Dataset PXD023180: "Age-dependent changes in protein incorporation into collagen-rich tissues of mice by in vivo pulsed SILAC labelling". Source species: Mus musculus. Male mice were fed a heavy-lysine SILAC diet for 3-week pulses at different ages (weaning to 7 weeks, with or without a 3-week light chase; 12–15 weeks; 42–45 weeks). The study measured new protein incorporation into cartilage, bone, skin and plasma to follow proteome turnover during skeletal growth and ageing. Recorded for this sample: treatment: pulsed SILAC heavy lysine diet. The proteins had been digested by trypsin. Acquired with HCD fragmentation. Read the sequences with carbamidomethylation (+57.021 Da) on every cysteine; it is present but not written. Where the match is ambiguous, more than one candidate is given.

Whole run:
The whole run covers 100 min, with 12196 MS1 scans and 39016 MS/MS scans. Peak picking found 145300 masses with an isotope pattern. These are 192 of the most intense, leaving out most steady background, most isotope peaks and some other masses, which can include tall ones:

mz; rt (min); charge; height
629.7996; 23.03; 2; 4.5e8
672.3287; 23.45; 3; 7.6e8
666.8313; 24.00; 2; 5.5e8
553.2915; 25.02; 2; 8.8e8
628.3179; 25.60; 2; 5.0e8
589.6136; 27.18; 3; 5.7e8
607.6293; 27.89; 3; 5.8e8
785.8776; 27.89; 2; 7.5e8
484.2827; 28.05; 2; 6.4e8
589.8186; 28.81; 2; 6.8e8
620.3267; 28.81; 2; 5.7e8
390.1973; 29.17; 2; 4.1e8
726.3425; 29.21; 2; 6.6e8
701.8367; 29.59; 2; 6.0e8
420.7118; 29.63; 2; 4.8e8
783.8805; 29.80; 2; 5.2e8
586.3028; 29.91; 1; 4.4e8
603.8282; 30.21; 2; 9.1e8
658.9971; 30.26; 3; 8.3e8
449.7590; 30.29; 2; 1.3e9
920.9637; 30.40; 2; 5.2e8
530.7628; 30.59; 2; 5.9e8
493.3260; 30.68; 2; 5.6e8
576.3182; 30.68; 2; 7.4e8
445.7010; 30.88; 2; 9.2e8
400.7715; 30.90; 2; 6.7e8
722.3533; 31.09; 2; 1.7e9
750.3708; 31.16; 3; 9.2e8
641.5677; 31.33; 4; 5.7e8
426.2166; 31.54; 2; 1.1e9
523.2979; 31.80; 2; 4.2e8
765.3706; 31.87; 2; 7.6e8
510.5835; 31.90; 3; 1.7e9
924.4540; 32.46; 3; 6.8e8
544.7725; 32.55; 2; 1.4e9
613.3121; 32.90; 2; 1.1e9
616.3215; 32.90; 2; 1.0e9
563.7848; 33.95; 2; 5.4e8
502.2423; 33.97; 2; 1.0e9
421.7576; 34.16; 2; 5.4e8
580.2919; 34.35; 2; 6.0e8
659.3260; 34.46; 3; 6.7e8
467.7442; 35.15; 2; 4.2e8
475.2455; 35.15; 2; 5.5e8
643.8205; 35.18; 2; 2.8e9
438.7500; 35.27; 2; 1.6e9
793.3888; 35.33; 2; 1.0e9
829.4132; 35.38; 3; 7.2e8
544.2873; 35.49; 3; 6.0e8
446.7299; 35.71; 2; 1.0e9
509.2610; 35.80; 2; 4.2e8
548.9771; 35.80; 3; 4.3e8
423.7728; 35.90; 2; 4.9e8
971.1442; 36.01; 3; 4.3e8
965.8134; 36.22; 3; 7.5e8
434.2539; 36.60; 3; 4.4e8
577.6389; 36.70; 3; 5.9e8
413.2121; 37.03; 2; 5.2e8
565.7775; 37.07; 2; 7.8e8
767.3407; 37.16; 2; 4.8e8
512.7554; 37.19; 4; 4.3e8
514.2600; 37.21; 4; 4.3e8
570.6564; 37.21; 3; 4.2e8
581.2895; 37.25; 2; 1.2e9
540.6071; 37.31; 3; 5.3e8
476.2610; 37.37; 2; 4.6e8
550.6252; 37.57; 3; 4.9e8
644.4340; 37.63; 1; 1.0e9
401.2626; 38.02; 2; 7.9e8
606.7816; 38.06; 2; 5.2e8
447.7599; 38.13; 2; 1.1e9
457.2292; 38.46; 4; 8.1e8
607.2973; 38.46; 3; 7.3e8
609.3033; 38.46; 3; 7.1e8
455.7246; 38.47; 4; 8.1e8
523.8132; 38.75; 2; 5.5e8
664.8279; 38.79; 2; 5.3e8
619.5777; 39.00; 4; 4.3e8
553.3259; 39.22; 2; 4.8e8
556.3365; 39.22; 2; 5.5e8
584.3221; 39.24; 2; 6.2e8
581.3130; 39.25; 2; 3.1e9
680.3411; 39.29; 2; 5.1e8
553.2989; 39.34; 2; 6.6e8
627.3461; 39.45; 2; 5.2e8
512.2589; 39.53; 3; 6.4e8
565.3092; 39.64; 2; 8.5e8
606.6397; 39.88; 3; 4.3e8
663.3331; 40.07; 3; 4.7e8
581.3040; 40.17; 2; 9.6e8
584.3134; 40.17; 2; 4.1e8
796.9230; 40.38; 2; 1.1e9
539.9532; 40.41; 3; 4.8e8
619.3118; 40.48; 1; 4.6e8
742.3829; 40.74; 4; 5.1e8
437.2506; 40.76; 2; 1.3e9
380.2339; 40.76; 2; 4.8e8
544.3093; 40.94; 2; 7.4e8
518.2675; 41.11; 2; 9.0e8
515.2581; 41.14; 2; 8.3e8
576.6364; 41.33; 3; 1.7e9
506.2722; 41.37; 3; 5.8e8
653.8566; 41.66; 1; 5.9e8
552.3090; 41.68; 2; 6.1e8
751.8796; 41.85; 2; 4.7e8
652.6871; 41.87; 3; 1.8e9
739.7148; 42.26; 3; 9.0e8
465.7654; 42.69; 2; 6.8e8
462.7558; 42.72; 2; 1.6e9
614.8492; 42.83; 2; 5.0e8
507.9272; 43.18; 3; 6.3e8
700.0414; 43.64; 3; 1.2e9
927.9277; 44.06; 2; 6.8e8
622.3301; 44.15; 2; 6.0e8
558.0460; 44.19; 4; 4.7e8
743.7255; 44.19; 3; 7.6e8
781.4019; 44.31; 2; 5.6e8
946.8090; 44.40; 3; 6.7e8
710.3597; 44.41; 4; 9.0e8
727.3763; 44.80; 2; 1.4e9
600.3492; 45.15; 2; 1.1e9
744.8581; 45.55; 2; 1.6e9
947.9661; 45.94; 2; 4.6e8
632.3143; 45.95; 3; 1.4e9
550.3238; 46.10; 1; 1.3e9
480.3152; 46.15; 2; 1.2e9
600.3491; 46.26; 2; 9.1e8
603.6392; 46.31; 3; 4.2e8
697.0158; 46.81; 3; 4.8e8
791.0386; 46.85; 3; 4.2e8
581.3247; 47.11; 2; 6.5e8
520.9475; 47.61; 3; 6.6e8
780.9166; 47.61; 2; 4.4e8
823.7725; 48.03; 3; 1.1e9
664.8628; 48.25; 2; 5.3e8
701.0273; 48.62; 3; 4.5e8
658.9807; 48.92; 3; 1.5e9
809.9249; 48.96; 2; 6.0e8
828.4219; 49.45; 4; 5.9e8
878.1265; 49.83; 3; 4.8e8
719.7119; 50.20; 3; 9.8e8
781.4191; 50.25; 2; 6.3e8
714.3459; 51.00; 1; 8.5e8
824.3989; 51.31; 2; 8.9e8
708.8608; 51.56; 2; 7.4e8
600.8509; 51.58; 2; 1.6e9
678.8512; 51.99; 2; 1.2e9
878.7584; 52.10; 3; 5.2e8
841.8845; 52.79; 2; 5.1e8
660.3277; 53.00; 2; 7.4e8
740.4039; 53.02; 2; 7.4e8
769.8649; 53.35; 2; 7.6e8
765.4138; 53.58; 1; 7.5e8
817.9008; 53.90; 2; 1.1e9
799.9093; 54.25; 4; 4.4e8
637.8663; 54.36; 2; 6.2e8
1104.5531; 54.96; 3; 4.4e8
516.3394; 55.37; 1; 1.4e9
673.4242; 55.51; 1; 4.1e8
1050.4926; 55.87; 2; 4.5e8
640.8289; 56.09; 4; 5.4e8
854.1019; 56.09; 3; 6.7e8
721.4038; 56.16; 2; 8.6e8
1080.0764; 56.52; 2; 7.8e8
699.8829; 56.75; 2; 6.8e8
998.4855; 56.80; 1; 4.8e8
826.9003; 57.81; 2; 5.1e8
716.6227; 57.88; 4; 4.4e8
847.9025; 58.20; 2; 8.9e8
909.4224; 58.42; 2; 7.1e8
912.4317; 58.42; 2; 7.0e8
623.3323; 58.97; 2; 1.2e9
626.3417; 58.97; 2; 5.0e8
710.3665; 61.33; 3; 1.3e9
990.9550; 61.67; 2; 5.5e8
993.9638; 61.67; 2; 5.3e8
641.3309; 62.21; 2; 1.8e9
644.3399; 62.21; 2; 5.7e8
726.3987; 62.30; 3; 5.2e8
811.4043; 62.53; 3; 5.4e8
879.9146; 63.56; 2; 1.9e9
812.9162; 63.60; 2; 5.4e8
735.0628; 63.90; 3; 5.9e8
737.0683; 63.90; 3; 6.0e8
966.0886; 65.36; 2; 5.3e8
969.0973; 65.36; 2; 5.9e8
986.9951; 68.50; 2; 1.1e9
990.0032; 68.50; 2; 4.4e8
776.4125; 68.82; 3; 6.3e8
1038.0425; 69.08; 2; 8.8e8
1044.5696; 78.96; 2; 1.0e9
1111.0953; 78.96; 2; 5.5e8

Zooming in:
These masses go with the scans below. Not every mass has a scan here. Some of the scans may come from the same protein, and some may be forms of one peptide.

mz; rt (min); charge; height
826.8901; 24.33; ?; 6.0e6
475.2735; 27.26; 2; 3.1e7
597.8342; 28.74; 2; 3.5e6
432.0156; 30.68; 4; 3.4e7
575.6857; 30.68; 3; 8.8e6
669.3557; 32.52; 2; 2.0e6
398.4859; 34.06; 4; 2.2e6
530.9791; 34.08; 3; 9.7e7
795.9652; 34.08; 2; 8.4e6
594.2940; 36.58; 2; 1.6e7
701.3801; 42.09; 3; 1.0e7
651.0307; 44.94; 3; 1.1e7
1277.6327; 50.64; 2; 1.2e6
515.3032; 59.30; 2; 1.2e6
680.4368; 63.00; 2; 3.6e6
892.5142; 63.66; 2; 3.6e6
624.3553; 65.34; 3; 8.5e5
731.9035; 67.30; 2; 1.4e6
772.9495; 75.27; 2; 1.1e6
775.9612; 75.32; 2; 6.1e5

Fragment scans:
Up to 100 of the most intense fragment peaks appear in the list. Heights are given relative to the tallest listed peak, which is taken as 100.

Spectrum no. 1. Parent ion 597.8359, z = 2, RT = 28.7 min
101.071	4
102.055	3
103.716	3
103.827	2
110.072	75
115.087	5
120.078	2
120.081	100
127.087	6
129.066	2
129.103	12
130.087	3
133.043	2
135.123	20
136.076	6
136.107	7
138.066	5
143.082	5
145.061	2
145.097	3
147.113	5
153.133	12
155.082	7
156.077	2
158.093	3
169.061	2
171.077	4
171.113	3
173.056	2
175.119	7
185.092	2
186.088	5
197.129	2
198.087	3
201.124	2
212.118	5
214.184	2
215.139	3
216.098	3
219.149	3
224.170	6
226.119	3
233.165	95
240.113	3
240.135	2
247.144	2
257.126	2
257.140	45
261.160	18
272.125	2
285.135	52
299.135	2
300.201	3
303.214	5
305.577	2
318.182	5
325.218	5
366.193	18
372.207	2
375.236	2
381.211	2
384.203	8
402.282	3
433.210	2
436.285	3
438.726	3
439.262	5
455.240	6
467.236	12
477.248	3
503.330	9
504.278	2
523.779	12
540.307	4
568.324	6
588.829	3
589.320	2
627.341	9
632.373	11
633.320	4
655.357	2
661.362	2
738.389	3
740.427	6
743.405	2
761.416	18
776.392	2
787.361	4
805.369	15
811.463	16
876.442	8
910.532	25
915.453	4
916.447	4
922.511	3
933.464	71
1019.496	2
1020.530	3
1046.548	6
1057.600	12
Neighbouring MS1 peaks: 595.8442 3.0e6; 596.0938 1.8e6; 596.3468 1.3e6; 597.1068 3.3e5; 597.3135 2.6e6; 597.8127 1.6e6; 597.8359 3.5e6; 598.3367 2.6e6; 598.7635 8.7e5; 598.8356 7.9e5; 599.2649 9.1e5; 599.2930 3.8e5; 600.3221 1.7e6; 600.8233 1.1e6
Assigned peaks: 110.07 -> H immonium, 120.08 -> F immonium, 135.12 -> y1-H2O, 136.11 -> y1-NH3, 153.13 -> y1, 171.11 -> internal-VA, 198.09 -> internal-TN-H2O, 201.12 -> internal-LS, 216.10 -> internal-TN, 219.15 -> internal-FV-CO, 224.17 -> y2, 247.14 -> internal-FV, 257.14 -> a2, 285.14 -> b2, 318.18 -> internal-FVA, 325.22 -> y3, 366.19 -> b3-H2O, 384.20 -> b3, 439.26 -> y4, 455.24 -> b4, 477.25 -> b9-H2O^2+, 540.31 -> y5, 568.32 -> b5, 588.83 -> prec-H2O^2+, 589.32 -> prec-NH3^2+, 627.34 -> y6, 655.36 -> b6, 738.39 -> b7-H2O, 740.43 -> y7, 811.46 -> y8, 910.53 -> y9, 1057.60 -> y10
Candidates:
- HFVALSTNTAK[Label:13C(6)], 90%
From: Glucose-6-phosphate isomerase (Gpi, P06745)

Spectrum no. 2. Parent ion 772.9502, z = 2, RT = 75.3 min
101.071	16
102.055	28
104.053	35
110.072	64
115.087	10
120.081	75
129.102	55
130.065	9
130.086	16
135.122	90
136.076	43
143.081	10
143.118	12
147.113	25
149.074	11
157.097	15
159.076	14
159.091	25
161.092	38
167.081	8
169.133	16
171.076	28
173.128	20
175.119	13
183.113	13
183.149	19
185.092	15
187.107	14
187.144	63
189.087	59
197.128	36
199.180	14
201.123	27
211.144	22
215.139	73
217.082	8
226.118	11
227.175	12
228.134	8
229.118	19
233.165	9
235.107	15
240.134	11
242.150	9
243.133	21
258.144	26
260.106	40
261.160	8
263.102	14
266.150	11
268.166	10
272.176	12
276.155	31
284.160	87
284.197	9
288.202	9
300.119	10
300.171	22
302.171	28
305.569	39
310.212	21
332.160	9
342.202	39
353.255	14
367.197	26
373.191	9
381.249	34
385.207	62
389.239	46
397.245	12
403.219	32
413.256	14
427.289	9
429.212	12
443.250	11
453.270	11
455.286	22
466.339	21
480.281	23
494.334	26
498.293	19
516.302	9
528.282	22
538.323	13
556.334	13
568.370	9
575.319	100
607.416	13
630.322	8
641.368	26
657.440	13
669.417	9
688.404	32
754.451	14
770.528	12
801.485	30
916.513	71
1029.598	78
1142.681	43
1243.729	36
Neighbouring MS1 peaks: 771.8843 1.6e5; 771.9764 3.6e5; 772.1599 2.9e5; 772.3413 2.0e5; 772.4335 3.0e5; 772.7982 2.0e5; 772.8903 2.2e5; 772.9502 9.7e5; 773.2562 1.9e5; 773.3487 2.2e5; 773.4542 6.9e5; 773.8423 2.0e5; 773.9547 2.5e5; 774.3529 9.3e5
Assigned peaks: 102.06 -> E immonium, 129.10 -> y1-H2O, 130.09 -> y1-NH3, 147.11 -> y1, 159.09 -> W immonium, 161.09 -> a2, 171.08 -> b2-H2O, 189.09 -> b2, 258.14 -> y2-H2O, 276.16 -> y2, 284.16 -> b3-H2O, 302.17 -> b3, 342.20 -> internal-LLD, 385.21 -> b4-H2O, 389.24 -> y3, 403.22 -> b4, 413.26 -> internal-LIW, 429.21 -> internal-WLE, 443.25 -> internal-TLLD, 455.29 -> internal-LLDL, 498.29 -> b5-H2O, 516.30 -> b5, 528.28 -> internal-DLIW, 575.32 -> y4, 688.40 -> y5, 801.49 -> y6, 916.51 -> y7, 1029.60 -> y8, 1142.68 -> y9, 1243.73 -> y10
Candidates:
- TSLTLLDLIWLEK, 99%
From: NADH-ubiquinone oxidoreductase chain 5 (Mtnd5, P03921)

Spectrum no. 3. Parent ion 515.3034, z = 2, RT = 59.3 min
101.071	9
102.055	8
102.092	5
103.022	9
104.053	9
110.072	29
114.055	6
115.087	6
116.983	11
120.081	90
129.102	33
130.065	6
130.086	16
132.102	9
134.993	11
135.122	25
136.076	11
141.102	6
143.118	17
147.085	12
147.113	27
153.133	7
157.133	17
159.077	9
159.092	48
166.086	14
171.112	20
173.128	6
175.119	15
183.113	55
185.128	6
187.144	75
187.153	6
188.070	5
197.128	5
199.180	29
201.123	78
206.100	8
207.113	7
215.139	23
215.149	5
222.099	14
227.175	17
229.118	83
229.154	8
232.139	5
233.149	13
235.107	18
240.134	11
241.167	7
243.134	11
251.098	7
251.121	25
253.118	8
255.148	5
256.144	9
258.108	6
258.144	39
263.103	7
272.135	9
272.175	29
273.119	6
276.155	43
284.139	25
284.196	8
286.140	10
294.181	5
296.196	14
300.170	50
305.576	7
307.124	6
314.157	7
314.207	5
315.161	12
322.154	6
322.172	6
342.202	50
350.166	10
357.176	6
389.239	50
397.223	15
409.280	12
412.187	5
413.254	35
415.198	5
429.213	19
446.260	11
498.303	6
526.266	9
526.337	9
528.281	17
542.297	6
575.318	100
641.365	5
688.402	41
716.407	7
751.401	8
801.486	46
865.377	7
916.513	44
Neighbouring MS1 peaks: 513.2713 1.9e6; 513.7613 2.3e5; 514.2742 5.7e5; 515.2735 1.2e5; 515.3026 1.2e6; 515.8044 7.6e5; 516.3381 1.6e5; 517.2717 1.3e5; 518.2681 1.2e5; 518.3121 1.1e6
Against scan 2, this peptide measures about 515.29 Da lighter. Shared peaks include scan 2's y1, y2, y3, y4, y5, y6 and y7.
Assigned peaks: 102.06 -> E immonium, 129.10 -> y1-H2O, 130.09 -> y1-NH3, 147.11 -> y1, 159.09 -> W immonium, 201.12 -> a2, 229.12 -> b2, 258.14 -> y2-H2O, 276.16 -> y2, 314.21 -> a3, 342.20 -> b3, 389.24 -> y3, 413.25 -> internal-LIW, 429.21 -> internal-WLE, 526.34 -> internal-LIWL, 528.28 -> internal-DLIW, 542.30 -> internal-IWLE, 575.32 -> y4, 641.37 -> b5, 688.40 -> y5, 801.49 -> y6, 916.51 -> y7
Candidates:
- LDLIWLEK, 99%
From: NADH-ubiquinone oxidoreductase chain 5 (Mtnd5, P03921)

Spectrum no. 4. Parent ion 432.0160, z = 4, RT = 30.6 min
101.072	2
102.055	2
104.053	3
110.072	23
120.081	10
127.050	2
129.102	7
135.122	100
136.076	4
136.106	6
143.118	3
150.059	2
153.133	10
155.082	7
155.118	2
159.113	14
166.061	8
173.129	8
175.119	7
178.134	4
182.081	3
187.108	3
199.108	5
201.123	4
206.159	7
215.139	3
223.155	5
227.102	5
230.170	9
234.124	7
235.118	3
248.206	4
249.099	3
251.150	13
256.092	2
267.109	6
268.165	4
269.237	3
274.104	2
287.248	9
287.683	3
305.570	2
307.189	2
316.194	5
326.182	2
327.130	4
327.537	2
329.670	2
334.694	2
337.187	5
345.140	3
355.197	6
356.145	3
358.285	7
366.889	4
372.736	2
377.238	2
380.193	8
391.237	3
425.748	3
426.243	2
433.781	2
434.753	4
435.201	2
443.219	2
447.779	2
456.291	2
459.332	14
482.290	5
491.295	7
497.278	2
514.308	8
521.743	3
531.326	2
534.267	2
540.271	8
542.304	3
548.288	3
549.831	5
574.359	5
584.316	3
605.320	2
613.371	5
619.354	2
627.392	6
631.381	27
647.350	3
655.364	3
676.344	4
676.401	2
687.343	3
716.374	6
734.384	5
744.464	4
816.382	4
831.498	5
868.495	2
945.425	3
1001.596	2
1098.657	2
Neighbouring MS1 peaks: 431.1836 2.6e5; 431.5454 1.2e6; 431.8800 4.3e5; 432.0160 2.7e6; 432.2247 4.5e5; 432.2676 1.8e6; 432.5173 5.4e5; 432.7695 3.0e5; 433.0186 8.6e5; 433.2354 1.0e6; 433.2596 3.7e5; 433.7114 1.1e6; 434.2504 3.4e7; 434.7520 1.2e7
Assigned peaks: 102.06 -> E immonium, 110.07 -> H immonium, 135.12 -> y1-H2O, 136.11 -> y1-NH3, 153.13 -> y1, 230.17 -> y4^2+, 248.21 -> b2, 256.09 -> internal-GDT-H2O, 268.17 -> internal-PGL, 269.24 -> y2-H2O, 274.10 -> internal-GDT, 287.25 -> y2, 287.68 -> y5^2+, 307.19 -> y6-H2O^2+, 316.19 -> y6^2+, 345.14 -> internal-GDTA, 355.20 -> internal-PGLS, 358.29 -> y3, 366.89 -> y11^3+, 372.74 -> y7^2+, 380.19 -> internal-IEH, 391.24 -> b7^2+, 447.78 -> b8^2+, 459.33 -> y4, 482.29 -> b9-H2O^2+, 491.30 -> b9^2+, 514.31 -> internal-K[Label:13C(6)]IEH, 549.83 -> y11^2+, 574.36 -> y5, 613.37 -> y6-H2O, 627.39 -> b5, 631.38 -> y6, 744.46 -> y7, 831.50 -> y8, 1001.60 -> y10, 1098.66 -> y11
Candidates:
- IK[Label:13C(6)]IEHPGLSIGDTAK[Label:13C(6)]K[Label:13C(6)], 99%
From: High mobility group protein B2 (Hmgb2, P30681)

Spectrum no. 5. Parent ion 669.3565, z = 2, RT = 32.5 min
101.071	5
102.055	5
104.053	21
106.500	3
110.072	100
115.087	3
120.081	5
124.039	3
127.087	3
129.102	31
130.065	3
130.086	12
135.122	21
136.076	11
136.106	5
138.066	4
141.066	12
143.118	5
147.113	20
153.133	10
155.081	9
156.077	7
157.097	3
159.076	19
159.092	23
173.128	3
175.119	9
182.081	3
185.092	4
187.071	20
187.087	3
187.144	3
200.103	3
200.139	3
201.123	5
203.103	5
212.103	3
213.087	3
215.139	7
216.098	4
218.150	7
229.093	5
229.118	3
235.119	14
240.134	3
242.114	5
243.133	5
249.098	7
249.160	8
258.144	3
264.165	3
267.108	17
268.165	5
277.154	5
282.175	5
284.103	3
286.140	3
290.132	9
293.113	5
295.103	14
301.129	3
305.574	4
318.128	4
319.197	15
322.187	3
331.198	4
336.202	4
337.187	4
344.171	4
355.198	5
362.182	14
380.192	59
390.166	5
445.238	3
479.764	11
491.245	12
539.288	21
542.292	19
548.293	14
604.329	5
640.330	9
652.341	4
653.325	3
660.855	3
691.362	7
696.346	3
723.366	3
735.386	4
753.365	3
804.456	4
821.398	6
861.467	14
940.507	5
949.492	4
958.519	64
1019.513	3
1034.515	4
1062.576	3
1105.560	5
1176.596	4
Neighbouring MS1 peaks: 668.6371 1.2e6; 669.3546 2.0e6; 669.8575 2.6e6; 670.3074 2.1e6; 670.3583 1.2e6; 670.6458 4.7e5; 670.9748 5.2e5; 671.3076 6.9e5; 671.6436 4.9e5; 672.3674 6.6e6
Assigned peaks: 102.06 -> E immonium, 110.07 -> H immonium, 127.09 -> internal-PG-CO, 129.10 -> y1-H2O, 130.09 -> y1-NH3, 147.11 -> y1, 155.08 -> internal-PG, 200.14 -> y2-H2O, 201.12 -> y2-NH3, 215.14 -> a2, 218.15 -> y2, 235.12 -> internal-HP, 240.13 -> internal-GLS-H2O, 243.13 -> b2, 249.10 -> internal-EH-H2O, 258.14 -> internal-GLS, 267.11 -> internal-EH, 268.17 -> internal-PGL, 286.14 -> internal-IGD, 319.20 -> y3, 355.20 -> internal-PGLS, 362.18 -> b3-H2O, 380.19 -> b3, 479.76 -> y10^2+, 491.25 -> y5, 539.29 -> y11-H2O^2+, 548.29 -> y11^2+, 604.33 -> y6, 691.36 -> y7, 861.47 -> y9, 940.51 -> y10-H2O, 958.52 -> y10, 1019.51 -> b10
Candidates:
- IEHPGLSIGDTAK, 99%
From: High mobility group protein B2 (Hmgb2, P30681)

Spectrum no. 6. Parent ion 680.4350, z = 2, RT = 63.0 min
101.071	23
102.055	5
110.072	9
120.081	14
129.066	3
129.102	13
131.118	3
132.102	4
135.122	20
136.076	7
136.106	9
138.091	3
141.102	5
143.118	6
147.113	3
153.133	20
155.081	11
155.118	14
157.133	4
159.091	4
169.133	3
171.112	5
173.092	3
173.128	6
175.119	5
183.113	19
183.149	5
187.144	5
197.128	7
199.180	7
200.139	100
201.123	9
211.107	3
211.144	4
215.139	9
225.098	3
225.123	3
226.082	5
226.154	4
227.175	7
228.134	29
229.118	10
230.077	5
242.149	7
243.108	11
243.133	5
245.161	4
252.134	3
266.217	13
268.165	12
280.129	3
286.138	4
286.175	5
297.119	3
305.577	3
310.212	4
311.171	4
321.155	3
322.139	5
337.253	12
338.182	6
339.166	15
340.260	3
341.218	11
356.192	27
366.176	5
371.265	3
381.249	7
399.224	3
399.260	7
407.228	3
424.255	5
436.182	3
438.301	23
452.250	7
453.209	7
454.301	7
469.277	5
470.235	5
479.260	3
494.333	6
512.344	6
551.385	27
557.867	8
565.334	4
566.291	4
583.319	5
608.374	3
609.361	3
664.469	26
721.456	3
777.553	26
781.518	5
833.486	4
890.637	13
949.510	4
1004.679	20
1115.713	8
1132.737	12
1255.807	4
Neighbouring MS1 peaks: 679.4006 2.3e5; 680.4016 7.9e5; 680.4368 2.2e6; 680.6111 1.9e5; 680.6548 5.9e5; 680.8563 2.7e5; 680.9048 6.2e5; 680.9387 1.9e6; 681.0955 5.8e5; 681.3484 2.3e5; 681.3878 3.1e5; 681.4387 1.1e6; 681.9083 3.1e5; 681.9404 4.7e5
Assigned peaks: 101.07 -> Q immonium, 135.12 -> y1-H2O, 136.11 -> y1-NH3, 153.13 -> y1, 155.08 -> internal-TA-H2O, 173.09 -> internal-TA, 187.14 -> internal-LT-CO, 197.13 -> internal-LT-H2O, 199.18 -> internal-LL-CO, 200.14 -> a2, 211.11 -> b2-NH3, 215.14 -> internal-LT, 227.18 -> internal-LL, 228.13 -> b2, 242.15 -> internal-LQ, 243.11 -> internal-QN, 266.22 -> y2, 268.17 -> internal-LTA-H2O, 286.18 -> internal-LTA, 337.25 -> y3, 338.18 -> b3-H2O, 339.17 -> b3-NH3, 340.26 -> internal-LLI, 341.22 -> internal-NLL, 356.19 -> b3, 399.26 -> internal-ILTA, 438.30 -> y4, 453.21 -> b4-NH3, 454.30 -> internal-NLLI, 469.28 -> internal-LQNL, 470.24 -> b4, 494.33 -> y9-NH3^2+, 551.39 -> y5, 557.87 -> y10-H2O^2+, 566.29 -> b5-NH3, 583.32 -> b5, 664.47 -> y6, 777.55 -> y7, 890.64 -> y8, 1004.68 -> y9, 1115.71 -> y10-NH3, 1132.74 -> y10
Candidates:
- NLQNLLILTAIK[Label:13C(6)], 99%
From: Clathrin heavy chain 1 (Cltc, Q68FD5)

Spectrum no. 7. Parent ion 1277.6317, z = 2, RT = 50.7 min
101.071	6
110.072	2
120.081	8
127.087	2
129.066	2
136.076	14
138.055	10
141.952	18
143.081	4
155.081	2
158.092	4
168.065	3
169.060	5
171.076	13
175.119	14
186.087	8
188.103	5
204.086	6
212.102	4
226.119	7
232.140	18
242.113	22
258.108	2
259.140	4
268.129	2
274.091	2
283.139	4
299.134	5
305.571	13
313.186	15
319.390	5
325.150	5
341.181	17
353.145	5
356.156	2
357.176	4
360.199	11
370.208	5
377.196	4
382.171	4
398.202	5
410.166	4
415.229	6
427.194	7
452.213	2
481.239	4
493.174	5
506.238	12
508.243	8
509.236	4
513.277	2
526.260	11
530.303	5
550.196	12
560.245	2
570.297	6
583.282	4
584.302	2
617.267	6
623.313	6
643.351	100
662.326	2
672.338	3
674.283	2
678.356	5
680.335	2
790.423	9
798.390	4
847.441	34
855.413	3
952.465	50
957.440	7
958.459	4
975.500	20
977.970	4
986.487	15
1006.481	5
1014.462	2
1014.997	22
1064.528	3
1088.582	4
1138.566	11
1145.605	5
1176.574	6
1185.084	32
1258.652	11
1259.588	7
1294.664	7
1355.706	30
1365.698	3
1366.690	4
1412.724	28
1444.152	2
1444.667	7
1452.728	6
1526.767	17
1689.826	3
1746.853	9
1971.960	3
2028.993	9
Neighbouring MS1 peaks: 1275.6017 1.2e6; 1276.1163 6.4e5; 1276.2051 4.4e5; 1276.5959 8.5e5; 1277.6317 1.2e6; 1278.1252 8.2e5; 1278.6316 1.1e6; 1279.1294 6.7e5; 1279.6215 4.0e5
Assigned peaks: 101.07 -> Q immonium, 120.08 -> F immonium, 127.09 -> internal-GP-CO, 129.07 -> internal-GA, 136.08 -> Y immonium, 143.08 -> internal-P[Oxidation]G-CO, 155.08 -> internal-GP, 158.09 -> a2, 169.06 -> b2-NH3, 171.08 -> internal-P[Oxidation]G, 175.12 -> y1, 186.09 -> b2, 226.12 -> internal-PQ, 232.14 -> y2, 242.11 -> internal-QP[Oxidation], 268.13 -> internal-GPP[Oxidation], 283.14 -> internal-GPQ, 299.13 -> b3, 325.15 -> internal-GPP[Oxidation]G, 341.18 -> internal-P[Oxidation]GAV, 356.16 -> b4, 360.20 -> y3, 382.17 -> internal-NGPP[Oxidation], 398.20 -> internal-P[Oxidation]GAVG, 410.17 -> b5-NH3, 427.19 -> b5, 509.24 -> b6-NH3, 513.28 -> y5-NH3, 526.26 -> b6, 530.30 -> y5, 560.25 -> internal-PQGYN, 583.28 -> b7, 617.27 -> internal-PQGYNG, 643.35 -> y6, 662.33 -> b8-H2O, 678.36 -> y13^2+, 680.34 -> b8, 790.42 -> y7, 847.44 -> y8, 975.50 -> y9, 977.97 -> y19-NH3^2+, 986.49 -> y19^2+, 1006.48 -> y20-NH3^2+, 1015.00 -> y20^2+, 1064.53 -> y21^2+, 1088.58 -> y10, 1145.61 -> y11, 1176.57 -> y24-NH3^2+, 1185.08 -> y24^2+, 1258.65 -> y12, 1355.71 -> y13, 1412.72 -> y14, 1526.77 -> y15, 1689.83 -> y16, 1746.85 -> y17, 1971.96 -> y19, 2028.99 -> y20
Candidates:
- GQP[Oxidation]GAVGPQGYNGPP[Oxidation]GLQGFP[Oxidation]GLQGR, 75%
From: Collagen alpha-2(IV) chain (Col4a2, P08122), if the peptide is right

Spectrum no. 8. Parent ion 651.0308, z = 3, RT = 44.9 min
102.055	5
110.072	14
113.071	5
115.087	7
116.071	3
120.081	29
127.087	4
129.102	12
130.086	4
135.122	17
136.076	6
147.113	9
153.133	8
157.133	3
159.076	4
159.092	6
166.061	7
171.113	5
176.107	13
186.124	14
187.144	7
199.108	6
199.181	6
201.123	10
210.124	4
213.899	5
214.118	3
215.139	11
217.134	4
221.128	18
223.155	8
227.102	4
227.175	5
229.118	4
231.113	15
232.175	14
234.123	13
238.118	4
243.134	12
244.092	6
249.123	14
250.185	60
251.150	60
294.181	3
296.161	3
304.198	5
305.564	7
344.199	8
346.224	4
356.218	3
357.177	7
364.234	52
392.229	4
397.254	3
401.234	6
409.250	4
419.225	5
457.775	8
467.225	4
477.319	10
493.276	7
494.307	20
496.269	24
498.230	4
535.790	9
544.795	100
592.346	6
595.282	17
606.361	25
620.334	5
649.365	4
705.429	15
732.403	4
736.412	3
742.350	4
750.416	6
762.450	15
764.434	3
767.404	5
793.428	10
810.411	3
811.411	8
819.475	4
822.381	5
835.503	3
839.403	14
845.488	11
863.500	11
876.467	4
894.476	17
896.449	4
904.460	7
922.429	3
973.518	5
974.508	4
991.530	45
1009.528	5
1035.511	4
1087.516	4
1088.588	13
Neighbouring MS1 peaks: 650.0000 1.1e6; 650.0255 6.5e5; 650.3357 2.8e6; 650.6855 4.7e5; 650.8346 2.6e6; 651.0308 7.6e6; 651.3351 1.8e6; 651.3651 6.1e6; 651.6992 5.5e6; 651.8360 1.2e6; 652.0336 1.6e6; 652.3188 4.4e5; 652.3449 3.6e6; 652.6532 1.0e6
Assigned peaks: 102.06 -> E immonium, 110.07 -> H immonium, 120.08 -> F immonium, 135.12 -> y1-H2O, 153.13 -> y1, 159.08 -> internal-GT, 171.11 -> internal-TP-CO, 199.11 -> internal-TP, 199.18 -> internal-II-CO, 201.12 -> internal-EV-CO, 215.14 -> internal-IE-CO, 223.16 -> a2, 227.18 -> internal-II, 229.12 -> internal-EV, 232.18 -> y2-H2O, 243.13 -> internal-IE, 250.19 -> y2, 251.15 -> b2, 296.16 -> internal-TPP, 346.22 -> b3-H2O, 356.22 -> internal-IIE, 364.23 -> b3, 397.25 -> y3, 467.23 -> internal-PPTGN, 477.32 -> b4, 493.28 -> internal-HIIE, 494.31 -> y4, 496.27 -> y9^2+, 498.23 -> internal-PTGNQ, 535.79 -> y10-H2O^2+, 544.80 -> y10^2+, 595.28 -> internal-PPTGNQ, 606.36 -> b5, 705.43 -> b6, 736.41 -> y6, 762.45 -> b7, 793.43 -> y7, 835.50 -> a8, 845.49 -> b8-H2O, 863.50 -> b8, 876.47 -> y8-H2O, 894.48 -> y8, 973.52 -> y9-H2O, 974.51 -> y9-NH3, 991.53 -> y9, 1088.59 -> y10
Candidates:
- LHIIEVGTPPTGNQPFPK[Label:13C(6)], 99%
From: Clathrin heavy chain 1 (Cltc, Q68FD5)

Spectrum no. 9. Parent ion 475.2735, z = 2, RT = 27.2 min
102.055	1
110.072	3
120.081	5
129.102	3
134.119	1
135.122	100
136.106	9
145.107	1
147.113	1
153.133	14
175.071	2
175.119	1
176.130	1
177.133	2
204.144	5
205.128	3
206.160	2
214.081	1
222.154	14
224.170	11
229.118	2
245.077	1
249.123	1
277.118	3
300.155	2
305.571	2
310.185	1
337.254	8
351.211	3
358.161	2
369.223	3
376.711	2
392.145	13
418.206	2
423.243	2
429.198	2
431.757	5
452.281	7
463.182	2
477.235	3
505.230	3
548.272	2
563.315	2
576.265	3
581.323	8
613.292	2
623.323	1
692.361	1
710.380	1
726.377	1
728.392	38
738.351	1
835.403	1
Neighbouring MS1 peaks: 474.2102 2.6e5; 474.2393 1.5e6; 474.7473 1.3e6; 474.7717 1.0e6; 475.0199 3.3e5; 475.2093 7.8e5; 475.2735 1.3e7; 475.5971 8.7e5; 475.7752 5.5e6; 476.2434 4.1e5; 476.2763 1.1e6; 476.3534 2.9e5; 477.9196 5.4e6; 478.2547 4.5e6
Assigned peaks: 102.06 -> E immonium, 120.08 -> F immonium, 135.12 -> y1-H2O, 136.11 -> y1-NH3, 153.13 -> y1, 204.14 -> b2-H2O, 205.13 -> b2-NH3, 206.16 -> y2-H2O, 222.15 -> b2, 224.17 -> y2, 229.12 -> internal-DL, 245.08 -> internal-ED, 249.12 -> internal-FE-CO, 277.12 -> internal-FE, 300.16 -> internal-DLA, 337.25 -> y3, 351.21 -> b3-H2O, 358.16 -> internal-EDL, 369.22 -> b3, 392.15 -> internal-FED, 423.24 -> y7-NH3^2+, 429.20 -> internal-EDLA, 431.76 -> y7^2+, 452.28 -> y4, 505.23 -> internal-FEDL, 563.32 -> y5-H2O, 581.32 -> y5, 613.29 -> b5, 710.38 -> y6-H2O, 726.38 -> b6, 728.39 -> y6
Candidates:
- SK[Label:13C(6)]FEDLAK[Label:13C(6)], 99%
From: High mobility group protein B2 (Hmgb2, P30681)

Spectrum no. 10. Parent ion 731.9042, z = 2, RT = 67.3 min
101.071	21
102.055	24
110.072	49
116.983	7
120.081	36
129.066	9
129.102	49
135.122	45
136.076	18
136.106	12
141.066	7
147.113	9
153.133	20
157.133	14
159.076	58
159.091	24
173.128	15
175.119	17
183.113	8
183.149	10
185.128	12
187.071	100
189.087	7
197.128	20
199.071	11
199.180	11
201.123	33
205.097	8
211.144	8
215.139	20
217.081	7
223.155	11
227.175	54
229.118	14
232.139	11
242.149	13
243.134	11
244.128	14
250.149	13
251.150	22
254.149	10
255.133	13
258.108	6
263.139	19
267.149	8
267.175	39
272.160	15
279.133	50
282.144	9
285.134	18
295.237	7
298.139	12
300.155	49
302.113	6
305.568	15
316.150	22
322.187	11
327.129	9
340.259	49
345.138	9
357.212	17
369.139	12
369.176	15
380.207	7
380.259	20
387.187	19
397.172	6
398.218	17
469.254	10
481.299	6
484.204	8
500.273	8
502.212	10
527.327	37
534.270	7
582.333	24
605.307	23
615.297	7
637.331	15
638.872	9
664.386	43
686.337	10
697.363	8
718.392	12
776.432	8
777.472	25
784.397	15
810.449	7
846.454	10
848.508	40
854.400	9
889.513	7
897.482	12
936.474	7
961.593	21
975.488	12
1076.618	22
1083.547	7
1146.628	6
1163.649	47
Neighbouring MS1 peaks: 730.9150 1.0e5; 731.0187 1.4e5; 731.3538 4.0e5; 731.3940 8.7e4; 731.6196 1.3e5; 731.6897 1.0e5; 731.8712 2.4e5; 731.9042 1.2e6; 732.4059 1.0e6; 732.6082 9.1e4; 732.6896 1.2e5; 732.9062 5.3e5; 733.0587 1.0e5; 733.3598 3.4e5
Assigned peaks: 110.07 -> H immonium, 120.08 -> F immonium, 135.12 -> y1-H2O, 136.11 -> y1-NH3, 153.13 -> y1, 157.13 -> internal-AL-CO, 159.08 -> a2, 173.13 -> internal-LS-CO, 183.11 -> internal-LS-H2O, 185.13 -> internal-AL, 187.07 -> b2, 201.12 -> internal-LS, 223.16 -> internal-LH-CO, 229.12 -> internal-DL, 250.15 -> y2-NH3, 251.15 -> internal-LH, 267.18 -> y2, 272.16 -> a3, 282.14 -> b3-H2O, 285.13 -> internal-HF, 298.14 -> internal-LSD-H2O, 300.16 -> b3, 316.15 -> internal-LSD, 322.19 -> internal-ALH, 369.18 -> b4-H2O, 380.26 -> y3, 387.19 -> b4, 398.22 -> internal-LHF, 469.25 -> internal-ALHF, 481.30 -> y8^2+, 484.20 -> b5-H2O, 502.21 -> b5, 527.33 -> y4, 582.33 -> y10^2+, 615.30 -> b6, 638.87 -> y11^2+, 664.39 -> y5, 686.34 -> b7, 777.47 -> y6, 848.51 -> y7, 936.47 -> b9, 961.59 -> y8, 1076.62 -> y9, 1083.55 -> b10, 1146.63 -> y10-NH3, 1163.65 -> y10
Candidates:
- DALSDLALHFLNK[Label:13C(6)], 99%
From: T-complex protein 1 subunit delta (Cct4, P80315)

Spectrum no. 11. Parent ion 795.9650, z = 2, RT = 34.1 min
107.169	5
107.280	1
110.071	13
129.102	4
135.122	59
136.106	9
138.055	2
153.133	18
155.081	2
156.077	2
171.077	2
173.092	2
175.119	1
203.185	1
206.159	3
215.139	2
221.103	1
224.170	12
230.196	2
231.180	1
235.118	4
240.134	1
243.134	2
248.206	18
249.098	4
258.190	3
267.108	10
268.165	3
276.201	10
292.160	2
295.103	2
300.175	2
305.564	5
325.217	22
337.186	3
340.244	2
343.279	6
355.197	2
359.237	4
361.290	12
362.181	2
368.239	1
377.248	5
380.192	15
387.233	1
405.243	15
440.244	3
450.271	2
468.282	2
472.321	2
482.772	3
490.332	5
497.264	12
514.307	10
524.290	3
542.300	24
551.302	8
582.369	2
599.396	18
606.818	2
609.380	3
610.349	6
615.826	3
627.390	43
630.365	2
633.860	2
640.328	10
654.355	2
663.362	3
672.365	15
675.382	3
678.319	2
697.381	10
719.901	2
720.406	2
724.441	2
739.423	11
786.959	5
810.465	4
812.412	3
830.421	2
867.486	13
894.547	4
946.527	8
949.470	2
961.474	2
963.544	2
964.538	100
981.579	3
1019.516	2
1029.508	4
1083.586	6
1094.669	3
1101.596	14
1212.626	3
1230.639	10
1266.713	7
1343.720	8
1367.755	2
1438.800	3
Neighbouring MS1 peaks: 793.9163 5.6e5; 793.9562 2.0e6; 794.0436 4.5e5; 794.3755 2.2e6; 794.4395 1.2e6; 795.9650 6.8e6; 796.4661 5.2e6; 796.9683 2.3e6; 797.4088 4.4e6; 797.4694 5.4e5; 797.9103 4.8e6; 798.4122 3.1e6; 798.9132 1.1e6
Compared with scan 4, the neutral mass is about 134.12 Da lighter. Shared peaks include that scan's b2, b5 and y1. Shifted by that mass: that scan's y3 to 224.17 (y2 here), y4 to 325.22 (y3 here), y5 to 440.24 (y4 here), y6 to 497.26 (y5 here), y7 to 610.35 (y6 here).
Assigned peaks: 110.07 -> H immonium, 135.12 -> y1-H2O, 136.11 -> y1-NH3, 153.13 -> y1, 155.08 -> internal-PG, 173.09 -> internal-TA, 206.16 -> y2-H2O, 215.14 -> internal-IE-CO, 224.17 -> y2, 230.20 -> b2-H2O, 231.18 -> b2-NH3, 235.12 -> internal-HP, 243.13 -> internal-IE, 248.21 -> b2, 249.10 -> internal-EH-H2O, 267.11 -> internal-EH, 268.17 -> internal-PGL, 325.22 -> y3, 343.28 -> b3-H2O, 355.20 -> internal-PGLS, 359.24 -> internal-K[Label:13C(6)]IE-H2O, 361.29 -> b3, 362.18 -> internal-IEH-H2O, 377.25 -> internal-K[Label:13C(6)]IE, 380.19 -> internal-IEH, 440.24 -> y4, 468.28 -> internal-PGLSI, 472.32 -> b4-H2O, 482.77 -> y10^2+, 490.33 -> b4, 497.26 -> y5, 514.31 -> internal-K[Label:13C(6)]IEH, 542.30 -> y11-H2O^2+, 551.30 -> y11^2+, 599.40 -> a5, 606.82 -> y12-H2O^2+, 609.38 -> b5-H2O, 610.35 -> y6, 615.83 -> y12^2+, 627.39 -> b5, 633.86 -> b12^2+, 663.36 -> y13-H2O^2+, 672.37 -> y13^2+, 675.38 -> b13-H2O^2+, 697.38 -> y7, 719.90 -> b14^2+, 720.41 -> b14^2+ 13C, 724.44 -> b6, 739.42 -> y14^2+, 786.96 -> prec-H2O^2+, 810.47 -> y8, 867.49 -> y9, 894.55 -> b8, 946.53 -> y10-H2O, 964.54 -> y10, 981.58 -> b9, 1083.59 -> y11-H2O, 1094.67 -> b10, 1101.60 -> y11, 1212.63 -> y12-H2O, 1230.64 -> y12, 1266.71 -> b12, 1343.72 -> y13, 1367.76 -> b13, 1438.80 -> b14
Candidates:
- IK[Label:13C(6)]IEHPGLSIGDTAK[Label:13C(6)], 99%
From: High mobility group protein B2 (Hmgb2, P30681)

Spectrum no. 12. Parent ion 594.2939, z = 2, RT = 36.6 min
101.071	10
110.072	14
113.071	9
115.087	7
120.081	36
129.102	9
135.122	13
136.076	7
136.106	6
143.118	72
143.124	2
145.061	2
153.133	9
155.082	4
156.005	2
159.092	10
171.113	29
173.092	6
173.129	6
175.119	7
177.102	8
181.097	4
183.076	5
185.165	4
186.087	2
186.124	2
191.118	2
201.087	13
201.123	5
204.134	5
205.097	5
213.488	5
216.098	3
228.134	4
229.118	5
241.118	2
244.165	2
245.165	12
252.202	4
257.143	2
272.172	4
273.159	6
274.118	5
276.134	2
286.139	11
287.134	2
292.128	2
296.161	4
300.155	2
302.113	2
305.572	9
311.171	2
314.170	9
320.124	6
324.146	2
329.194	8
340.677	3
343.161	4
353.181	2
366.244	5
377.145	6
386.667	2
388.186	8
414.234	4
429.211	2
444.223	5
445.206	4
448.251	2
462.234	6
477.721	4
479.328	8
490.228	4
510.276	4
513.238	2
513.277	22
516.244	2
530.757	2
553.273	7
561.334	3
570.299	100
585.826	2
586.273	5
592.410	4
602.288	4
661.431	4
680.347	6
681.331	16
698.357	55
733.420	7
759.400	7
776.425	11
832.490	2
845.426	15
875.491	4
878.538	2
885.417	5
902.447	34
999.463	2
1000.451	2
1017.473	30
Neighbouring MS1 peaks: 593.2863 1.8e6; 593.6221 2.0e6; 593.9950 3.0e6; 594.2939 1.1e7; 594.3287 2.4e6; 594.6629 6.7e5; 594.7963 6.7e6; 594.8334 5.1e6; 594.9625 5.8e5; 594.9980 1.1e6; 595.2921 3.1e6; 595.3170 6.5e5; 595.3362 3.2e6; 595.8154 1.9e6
Assigned peaks: 101.07 -> Q immonium, 120.08 -> F immonium, 143.12 -> a2, 145.06 -> internal-SG, 155.08 -> internal-GP, 171.11 -> b2, 175.12 -> y1, 177.10 -> internal-GF-CO, 186.09 -> internal-QG, 201.12 -> internal-LD-CO, 205.10 -> internal-GF, 229.12 -> internal-LD, 272.17 -> y2, 276.13 -> internal-FQ, 286.14 -> b3, 320.12 -> internal-DGF, 329.19 -> y3, 340.68 -> y7-H2O^2+, 343.16 -> b4, 462.23 -> a5, 490.23 -> b5, 513.28 -> y5, 553.27 -> y6-NH3, 570.30 -> y6, 680.35 -> y7-H2O, 681.33 -> y7-NH3, 698.36 -> y7, 845.43 -> y8, 885.42 -> y9-NH3, 902.45 -> y9, 999.46 -> y10-H2O, 1000.45 -> y10-NH3, 1017.47 -> y10
Candidates:
- GLDGFQGPSGPR, 99%
From: Collagen alpha-2(IV) chain (Col4a2, P08122)

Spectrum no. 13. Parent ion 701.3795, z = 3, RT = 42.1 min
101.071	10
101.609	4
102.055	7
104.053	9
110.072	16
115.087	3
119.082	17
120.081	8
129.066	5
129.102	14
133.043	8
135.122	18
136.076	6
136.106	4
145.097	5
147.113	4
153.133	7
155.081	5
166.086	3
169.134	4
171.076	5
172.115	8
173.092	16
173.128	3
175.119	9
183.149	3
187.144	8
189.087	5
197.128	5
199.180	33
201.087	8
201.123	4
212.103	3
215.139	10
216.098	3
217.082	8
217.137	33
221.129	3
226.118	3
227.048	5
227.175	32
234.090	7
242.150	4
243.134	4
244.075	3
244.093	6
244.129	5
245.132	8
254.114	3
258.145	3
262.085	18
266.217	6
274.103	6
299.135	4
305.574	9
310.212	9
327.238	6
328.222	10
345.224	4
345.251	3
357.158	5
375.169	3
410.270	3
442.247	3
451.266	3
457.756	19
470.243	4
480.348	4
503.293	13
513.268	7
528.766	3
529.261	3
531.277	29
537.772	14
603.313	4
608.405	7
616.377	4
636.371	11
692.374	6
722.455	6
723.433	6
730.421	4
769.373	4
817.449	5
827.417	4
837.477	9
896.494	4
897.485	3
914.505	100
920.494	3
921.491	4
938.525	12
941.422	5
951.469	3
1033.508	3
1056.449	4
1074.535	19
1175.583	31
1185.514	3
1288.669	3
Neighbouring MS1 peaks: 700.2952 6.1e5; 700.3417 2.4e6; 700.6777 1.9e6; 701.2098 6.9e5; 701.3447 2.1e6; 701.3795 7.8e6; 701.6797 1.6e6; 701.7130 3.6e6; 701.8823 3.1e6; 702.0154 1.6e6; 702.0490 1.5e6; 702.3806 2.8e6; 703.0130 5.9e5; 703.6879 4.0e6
Assigned peaks: 101.07 -> Q immonium, 104.05 -> M immonium, 135.12 -> y1-H2O, 136.11 -> y1-NH3, 153.13 -> y1, 217.14 -> a2, 245.13 -> b2, 266.22 -> y2, 480.35 -> y4, 608.41 -> y6, 723.43 -> y7, 837.48 -> y8, 920.49 -> y18-H2O^2+, 921.49 -> y9-NH3, 938.53 -> y9, 1033.51 -> b10-H2O
Candidates:
- MIQDGK[Label:13C(6)]GDVTITNDGATILK[Label:13C(6)], 90%
From: T-complex protein 1 subunit delta (Cct4, P80315)

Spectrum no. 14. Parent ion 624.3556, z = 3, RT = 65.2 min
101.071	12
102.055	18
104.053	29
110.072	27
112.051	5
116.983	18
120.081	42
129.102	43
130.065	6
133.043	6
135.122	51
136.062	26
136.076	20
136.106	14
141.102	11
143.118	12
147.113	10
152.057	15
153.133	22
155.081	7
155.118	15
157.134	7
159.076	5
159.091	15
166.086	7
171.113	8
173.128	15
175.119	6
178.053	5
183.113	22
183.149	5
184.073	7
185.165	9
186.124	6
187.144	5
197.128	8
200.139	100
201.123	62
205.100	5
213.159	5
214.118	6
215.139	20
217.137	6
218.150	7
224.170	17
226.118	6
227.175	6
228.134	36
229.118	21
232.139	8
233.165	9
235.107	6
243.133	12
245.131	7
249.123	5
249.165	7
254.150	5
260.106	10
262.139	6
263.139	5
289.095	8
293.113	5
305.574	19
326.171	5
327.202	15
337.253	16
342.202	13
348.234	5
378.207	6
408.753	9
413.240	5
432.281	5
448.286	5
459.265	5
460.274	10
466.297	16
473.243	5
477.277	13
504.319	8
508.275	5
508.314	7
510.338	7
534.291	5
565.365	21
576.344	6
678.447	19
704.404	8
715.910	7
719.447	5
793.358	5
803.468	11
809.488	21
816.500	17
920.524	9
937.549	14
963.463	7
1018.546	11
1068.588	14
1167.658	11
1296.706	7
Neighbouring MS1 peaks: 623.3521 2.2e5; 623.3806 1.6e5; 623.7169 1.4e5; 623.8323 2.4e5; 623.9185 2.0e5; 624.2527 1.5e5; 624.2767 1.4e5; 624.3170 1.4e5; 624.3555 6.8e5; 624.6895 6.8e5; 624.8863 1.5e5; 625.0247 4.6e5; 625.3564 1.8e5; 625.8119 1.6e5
Assigned peaks: 101.07 -> Q immonium, 102.06 -> E immonium, 104.05 -> M immonium, 135.12 -> y1-H2O, 136.11 -> y1-NH3, 153.13 -> y1, 200.14 -> a2, 224.17 -> y2, 228.13 -> b2, 327.20 -> b3, 337.25 -> y3, 342.20 -> internal-LVE, 348.23 -> internal-VNK[Label:13C(6)], 378.21 -> internal-NK[Label:13C(6)]E, 413.24 -> internal-VELA, 448.29 -> y4-H2O, 460.27 -> y8-H2O^2+, 466.30 -> y4, 473.24 -> internal-MLVE, 477.28 -> internal-VNK[Label:13C(6)]E, 565.37 -> y5, 678.45 -> y6, 704.40 -> b6, 715.91 -> y12^2+, 803.47 -> b7, 809.49 -> y7, 920.52 -> y8-NH3, 937.55 -> y8, 1068.59 -> y9, 1167.66 -> y10, 1296.71 -> y11
Candidates:
- NLVNK[Label:13C(6)]EVMQMLVELAK[Label:13C(6)], 99%
From: Glucose-6-phosphate isomerase (Gpi, P06745)

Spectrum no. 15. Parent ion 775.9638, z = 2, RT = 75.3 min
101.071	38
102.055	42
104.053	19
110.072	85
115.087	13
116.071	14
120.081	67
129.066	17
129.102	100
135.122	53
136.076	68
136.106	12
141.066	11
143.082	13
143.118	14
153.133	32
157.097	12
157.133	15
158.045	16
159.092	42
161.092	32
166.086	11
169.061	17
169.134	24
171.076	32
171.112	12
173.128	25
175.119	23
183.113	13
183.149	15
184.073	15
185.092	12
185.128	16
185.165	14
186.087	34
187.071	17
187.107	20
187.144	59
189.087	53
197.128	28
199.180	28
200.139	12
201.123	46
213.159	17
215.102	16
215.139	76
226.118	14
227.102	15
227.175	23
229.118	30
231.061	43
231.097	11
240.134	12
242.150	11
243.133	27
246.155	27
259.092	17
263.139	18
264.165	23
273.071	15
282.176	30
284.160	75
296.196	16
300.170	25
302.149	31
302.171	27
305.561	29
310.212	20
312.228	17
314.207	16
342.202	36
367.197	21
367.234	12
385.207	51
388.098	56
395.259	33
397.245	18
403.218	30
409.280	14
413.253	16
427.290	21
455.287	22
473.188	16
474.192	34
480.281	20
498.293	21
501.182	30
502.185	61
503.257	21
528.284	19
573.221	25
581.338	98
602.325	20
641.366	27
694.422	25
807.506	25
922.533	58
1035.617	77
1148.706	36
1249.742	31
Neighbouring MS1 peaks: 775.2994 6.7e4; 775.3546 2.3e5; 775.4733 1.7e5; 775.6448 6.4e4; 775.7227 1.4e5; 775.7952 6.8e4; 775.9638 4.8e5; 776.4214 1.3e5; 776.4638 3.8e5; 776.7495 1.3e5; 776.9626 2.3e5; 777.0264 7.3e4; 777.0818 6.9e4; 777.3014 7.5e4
Compared with scan 2, the neutral mass is about 6.03 Da heavier. The peaks in common include that scan's b2, b3 and b4. Shifted by that mass: scan 2's y2 to 282.18, y3 to 395.26, y4 to 581.34, y5 to 694.42, y6 to 807.51.
Assigned peaks: 102.06 -> E immonium, 135.12 -> y1-H2O, 136.11 -> y1-NH3, 153.13 -> y1, 159.09 -> W immonium, 161.09 -> a2, 171.08 -> b2-H2O, 189.09 -> b2, 264.17 -> y2-H2O, 282.18 -> y2, 284.16 -> b3-H2O, 302.17 -> b3, 342.20 -> internal-LLD, 385.21 -> b4-H2O, 395.26 -> y3, 403.22 -> b4, 413.25 -> internal-LIW, 455.29 -> internal-LLDL, 498.29 -> b5-H2O, 528.28 -> internal-DLIW, 581.34 -> y4, 694.42 -> y5, 807.51 -> y6, 922.53 -> y7, 1035.62 -> y8, 1148.71 -> y9, 1249.74 -> y10
Candidates:
- TSLTLLDLIWLEK[Label:13C(6)], 99%
From: NADH-ubiquinone oxidoreductase chain 5 (Mtnd5, P03921)

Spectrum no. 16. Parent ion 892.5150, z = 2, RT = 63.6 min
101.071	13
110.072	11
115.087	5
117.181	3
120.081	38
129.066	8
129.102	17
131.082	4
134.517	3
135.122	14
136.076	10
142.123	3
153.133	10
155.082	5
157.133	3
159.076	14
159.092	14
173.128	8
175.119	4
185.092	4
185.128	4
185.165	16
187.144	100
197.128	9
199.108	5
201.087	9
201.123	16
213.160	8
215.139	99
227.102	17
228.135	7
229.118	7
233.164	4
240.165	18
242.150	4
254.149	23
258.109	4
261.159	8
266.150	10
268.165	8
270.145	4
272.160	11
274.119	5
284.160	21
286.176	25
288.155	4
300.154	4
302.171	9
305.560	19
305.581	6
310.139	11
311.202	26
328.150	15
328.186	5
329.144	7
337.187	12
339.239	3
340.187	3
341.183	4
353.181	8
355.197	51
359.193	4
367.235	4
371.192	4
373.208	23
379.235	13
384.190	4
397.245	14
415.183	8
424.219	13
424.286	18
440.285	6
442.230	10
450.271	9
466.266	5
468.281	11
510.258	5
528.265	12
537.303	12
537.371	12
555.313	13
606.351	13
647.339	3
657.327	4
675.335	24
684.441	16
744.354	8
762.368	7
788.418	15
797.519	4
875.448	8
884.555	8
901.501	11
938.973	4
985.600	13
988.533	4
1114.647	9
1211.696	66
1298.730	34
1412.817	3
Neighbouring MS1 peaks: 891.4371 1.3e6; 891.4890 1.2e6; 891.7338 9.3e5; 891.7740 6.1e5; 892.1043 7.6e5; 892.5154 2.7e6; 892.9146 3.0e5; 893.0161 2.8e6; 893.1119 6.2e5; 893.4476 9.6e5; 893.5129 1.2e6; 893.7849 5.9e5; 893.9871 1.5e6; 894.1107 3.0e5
Assigned peaks: 120.08 -> F immonium, 131.08 -> internal-AS-CO, 135.12 -> y1-H2O, 153.13 -> y1, 157.13 -> internal-LA-CO, 159.08 -> internal-AS, 173.13 -> internal-SL-CO, 185.09 -> internal-SP, 185.13 -> internal-LA, 187.14 -> a2, 197.13 -> b2-H2O, 199.11 -> internal-PE-CO, 201.12 -> internal-SL, 215.14 -> b2, 227.10 -> internal-PE, 233.16 -> internal-LF-CO, 240.17 -> y2, 254.15 -> internal-LAS-H2O, 261.16 -> internal-LF, 268.17 -> b3-H2O, 270.15 -> internal-SLS-H2O, 272.16 -> internal-LAS, 284.16 -> internal-TSL-H2O, 286.18 -> b3, 288.16 -> internal-SLS, 302.17 -> internal-TSL, 310.14 -> internal-PET-H2O, 311.20 -> y3, 328.15 -> internal-PET, 355.20 -> b4-H2O, 359.19 -> internal-ASLS, 373.21 -> b4, 415.18 -> internal-SPET, 424.29 -> y4, 468.28 -> b5-H2O, 528.27 -> internal-PETSL, 537.37 -> y5, 555.31 -> b6-H2O, 606.35 -> y11^2+, 675.34 -> internal-PETSLF, 684.44 -> y6, 797.52 -> y7, 884.56 -> y8, 985.60 -> y9, 1114.65 -> y10, 1211.70 -> y11, 1298.73 -> y12
Candidates:
- TLASLSPETSLFIIASK[Label:13C(6)], 99%
From: Glucose-6-phosphate isomerase (Gpi, P06745)

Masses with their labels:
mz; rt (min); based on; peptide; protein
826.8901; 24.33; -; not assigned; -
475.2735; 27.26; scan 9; SK[Label:13C(6)]FEDLAK[Label:13C(6)]; Hmgb2
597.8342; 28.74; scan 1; HFVALSTNTAK[Label:13C(6)]; Gpi
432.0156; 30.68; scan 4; IK[Label:13C(6)]IEHPGLSIGDTAK[Label:13C(6)]K[Label:13C(6)]; Hmgb2
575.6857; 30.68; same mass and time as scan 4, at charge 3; IK[Label:13C(6)]IEHPGLSIGDTAK[Label:13C(6)]K[Label:13C(6)]; Hmgb2
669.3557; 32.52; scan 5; IEHPGLSIGDTAK; Hmgb2
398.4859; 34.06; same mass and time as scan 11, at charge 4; IK[Label:13C(6)]IEHPGLSIGDTAK[Label:13C(6)]; Hmgb2
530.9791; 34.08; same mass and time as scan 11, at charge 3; IK[Label:13C(6)]IEHPGLSIGDTAK[Label:13C(6)]; Hmgb2
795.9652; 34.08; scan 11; IK[Label:13C(6)]IEHPGLSIGDTAK[Label:13C(6)]; Hmgb2
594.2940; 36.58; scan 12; GLDGFQGPSGPR; Col4a2
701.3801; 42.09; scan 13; MIQDGK[Label:13C(6)]GDVTITNDGATILK[Label:13C(6)]; Cct4
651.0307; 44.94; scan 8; LHIIEVGTPPTGNQPFPK[Label:13C(6)]; Cltc
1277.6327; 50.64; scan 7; GQP[Oxidation]GAVGPQGYNGPP[Oxidation]GLQGFP[Oxidation]GLQGR (uncertain); Col4a2, if the peptide is right
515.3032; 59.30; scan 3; LDLIWLEK; Mtnd5
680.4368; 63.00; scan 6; NLQNLLILTAIK[Label:13C(6)]; Cltc
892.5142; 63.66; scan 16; TLASLSPETSLFIIASK[Label:13C(6)]; Gpi
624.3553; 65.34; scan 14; NLVNK[Label:13C(6)]EVMQMLVELAK[Label:13C(6)]; Gpi
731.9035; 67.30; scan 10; DALSDLALHFLNK[Label:13C(6)]; Cct4
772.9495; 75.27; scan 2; TSLTLLDLIWLEK; Mtnd5
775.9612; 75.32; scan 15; TSLTLLDLIWLEK[Label:13C(6)]; Mtnd5

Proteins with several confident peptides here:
- Scans 1, 14 and 16: 3 peptides of Glucose-6-phosphate isomerase (Gpi, P06745). These scans cover residues 58-73, 195-211 and 242-252 of its 558 residues.
- Scans 2, 3 and 15: 2 peptides of NADH-ubiquinone oxidoreductase chain 5 (Mtnd5, P03921). These scans cover residues 548-560 of its 607 residues.
- Scans 4, 5, 9 and 11: 4 peptides of High mobility group protein B2 (Hmgb2, P30681). These scans cover residues 58-65 and 113-128 of its 210 residues.
- Scans 6 and 8: 2 peptides of Clathrin heavy chain 1 (Cltc, Q68FD5). These scans cover residues 228-245 and 1023-1034 of its 1675 residues.
- Scans 10 and 13: 2 peptides of T-complex protein 1 subunit delta (Cct4, P80315). These scans cover residues 60-79 and 307-319 of its 539 residues.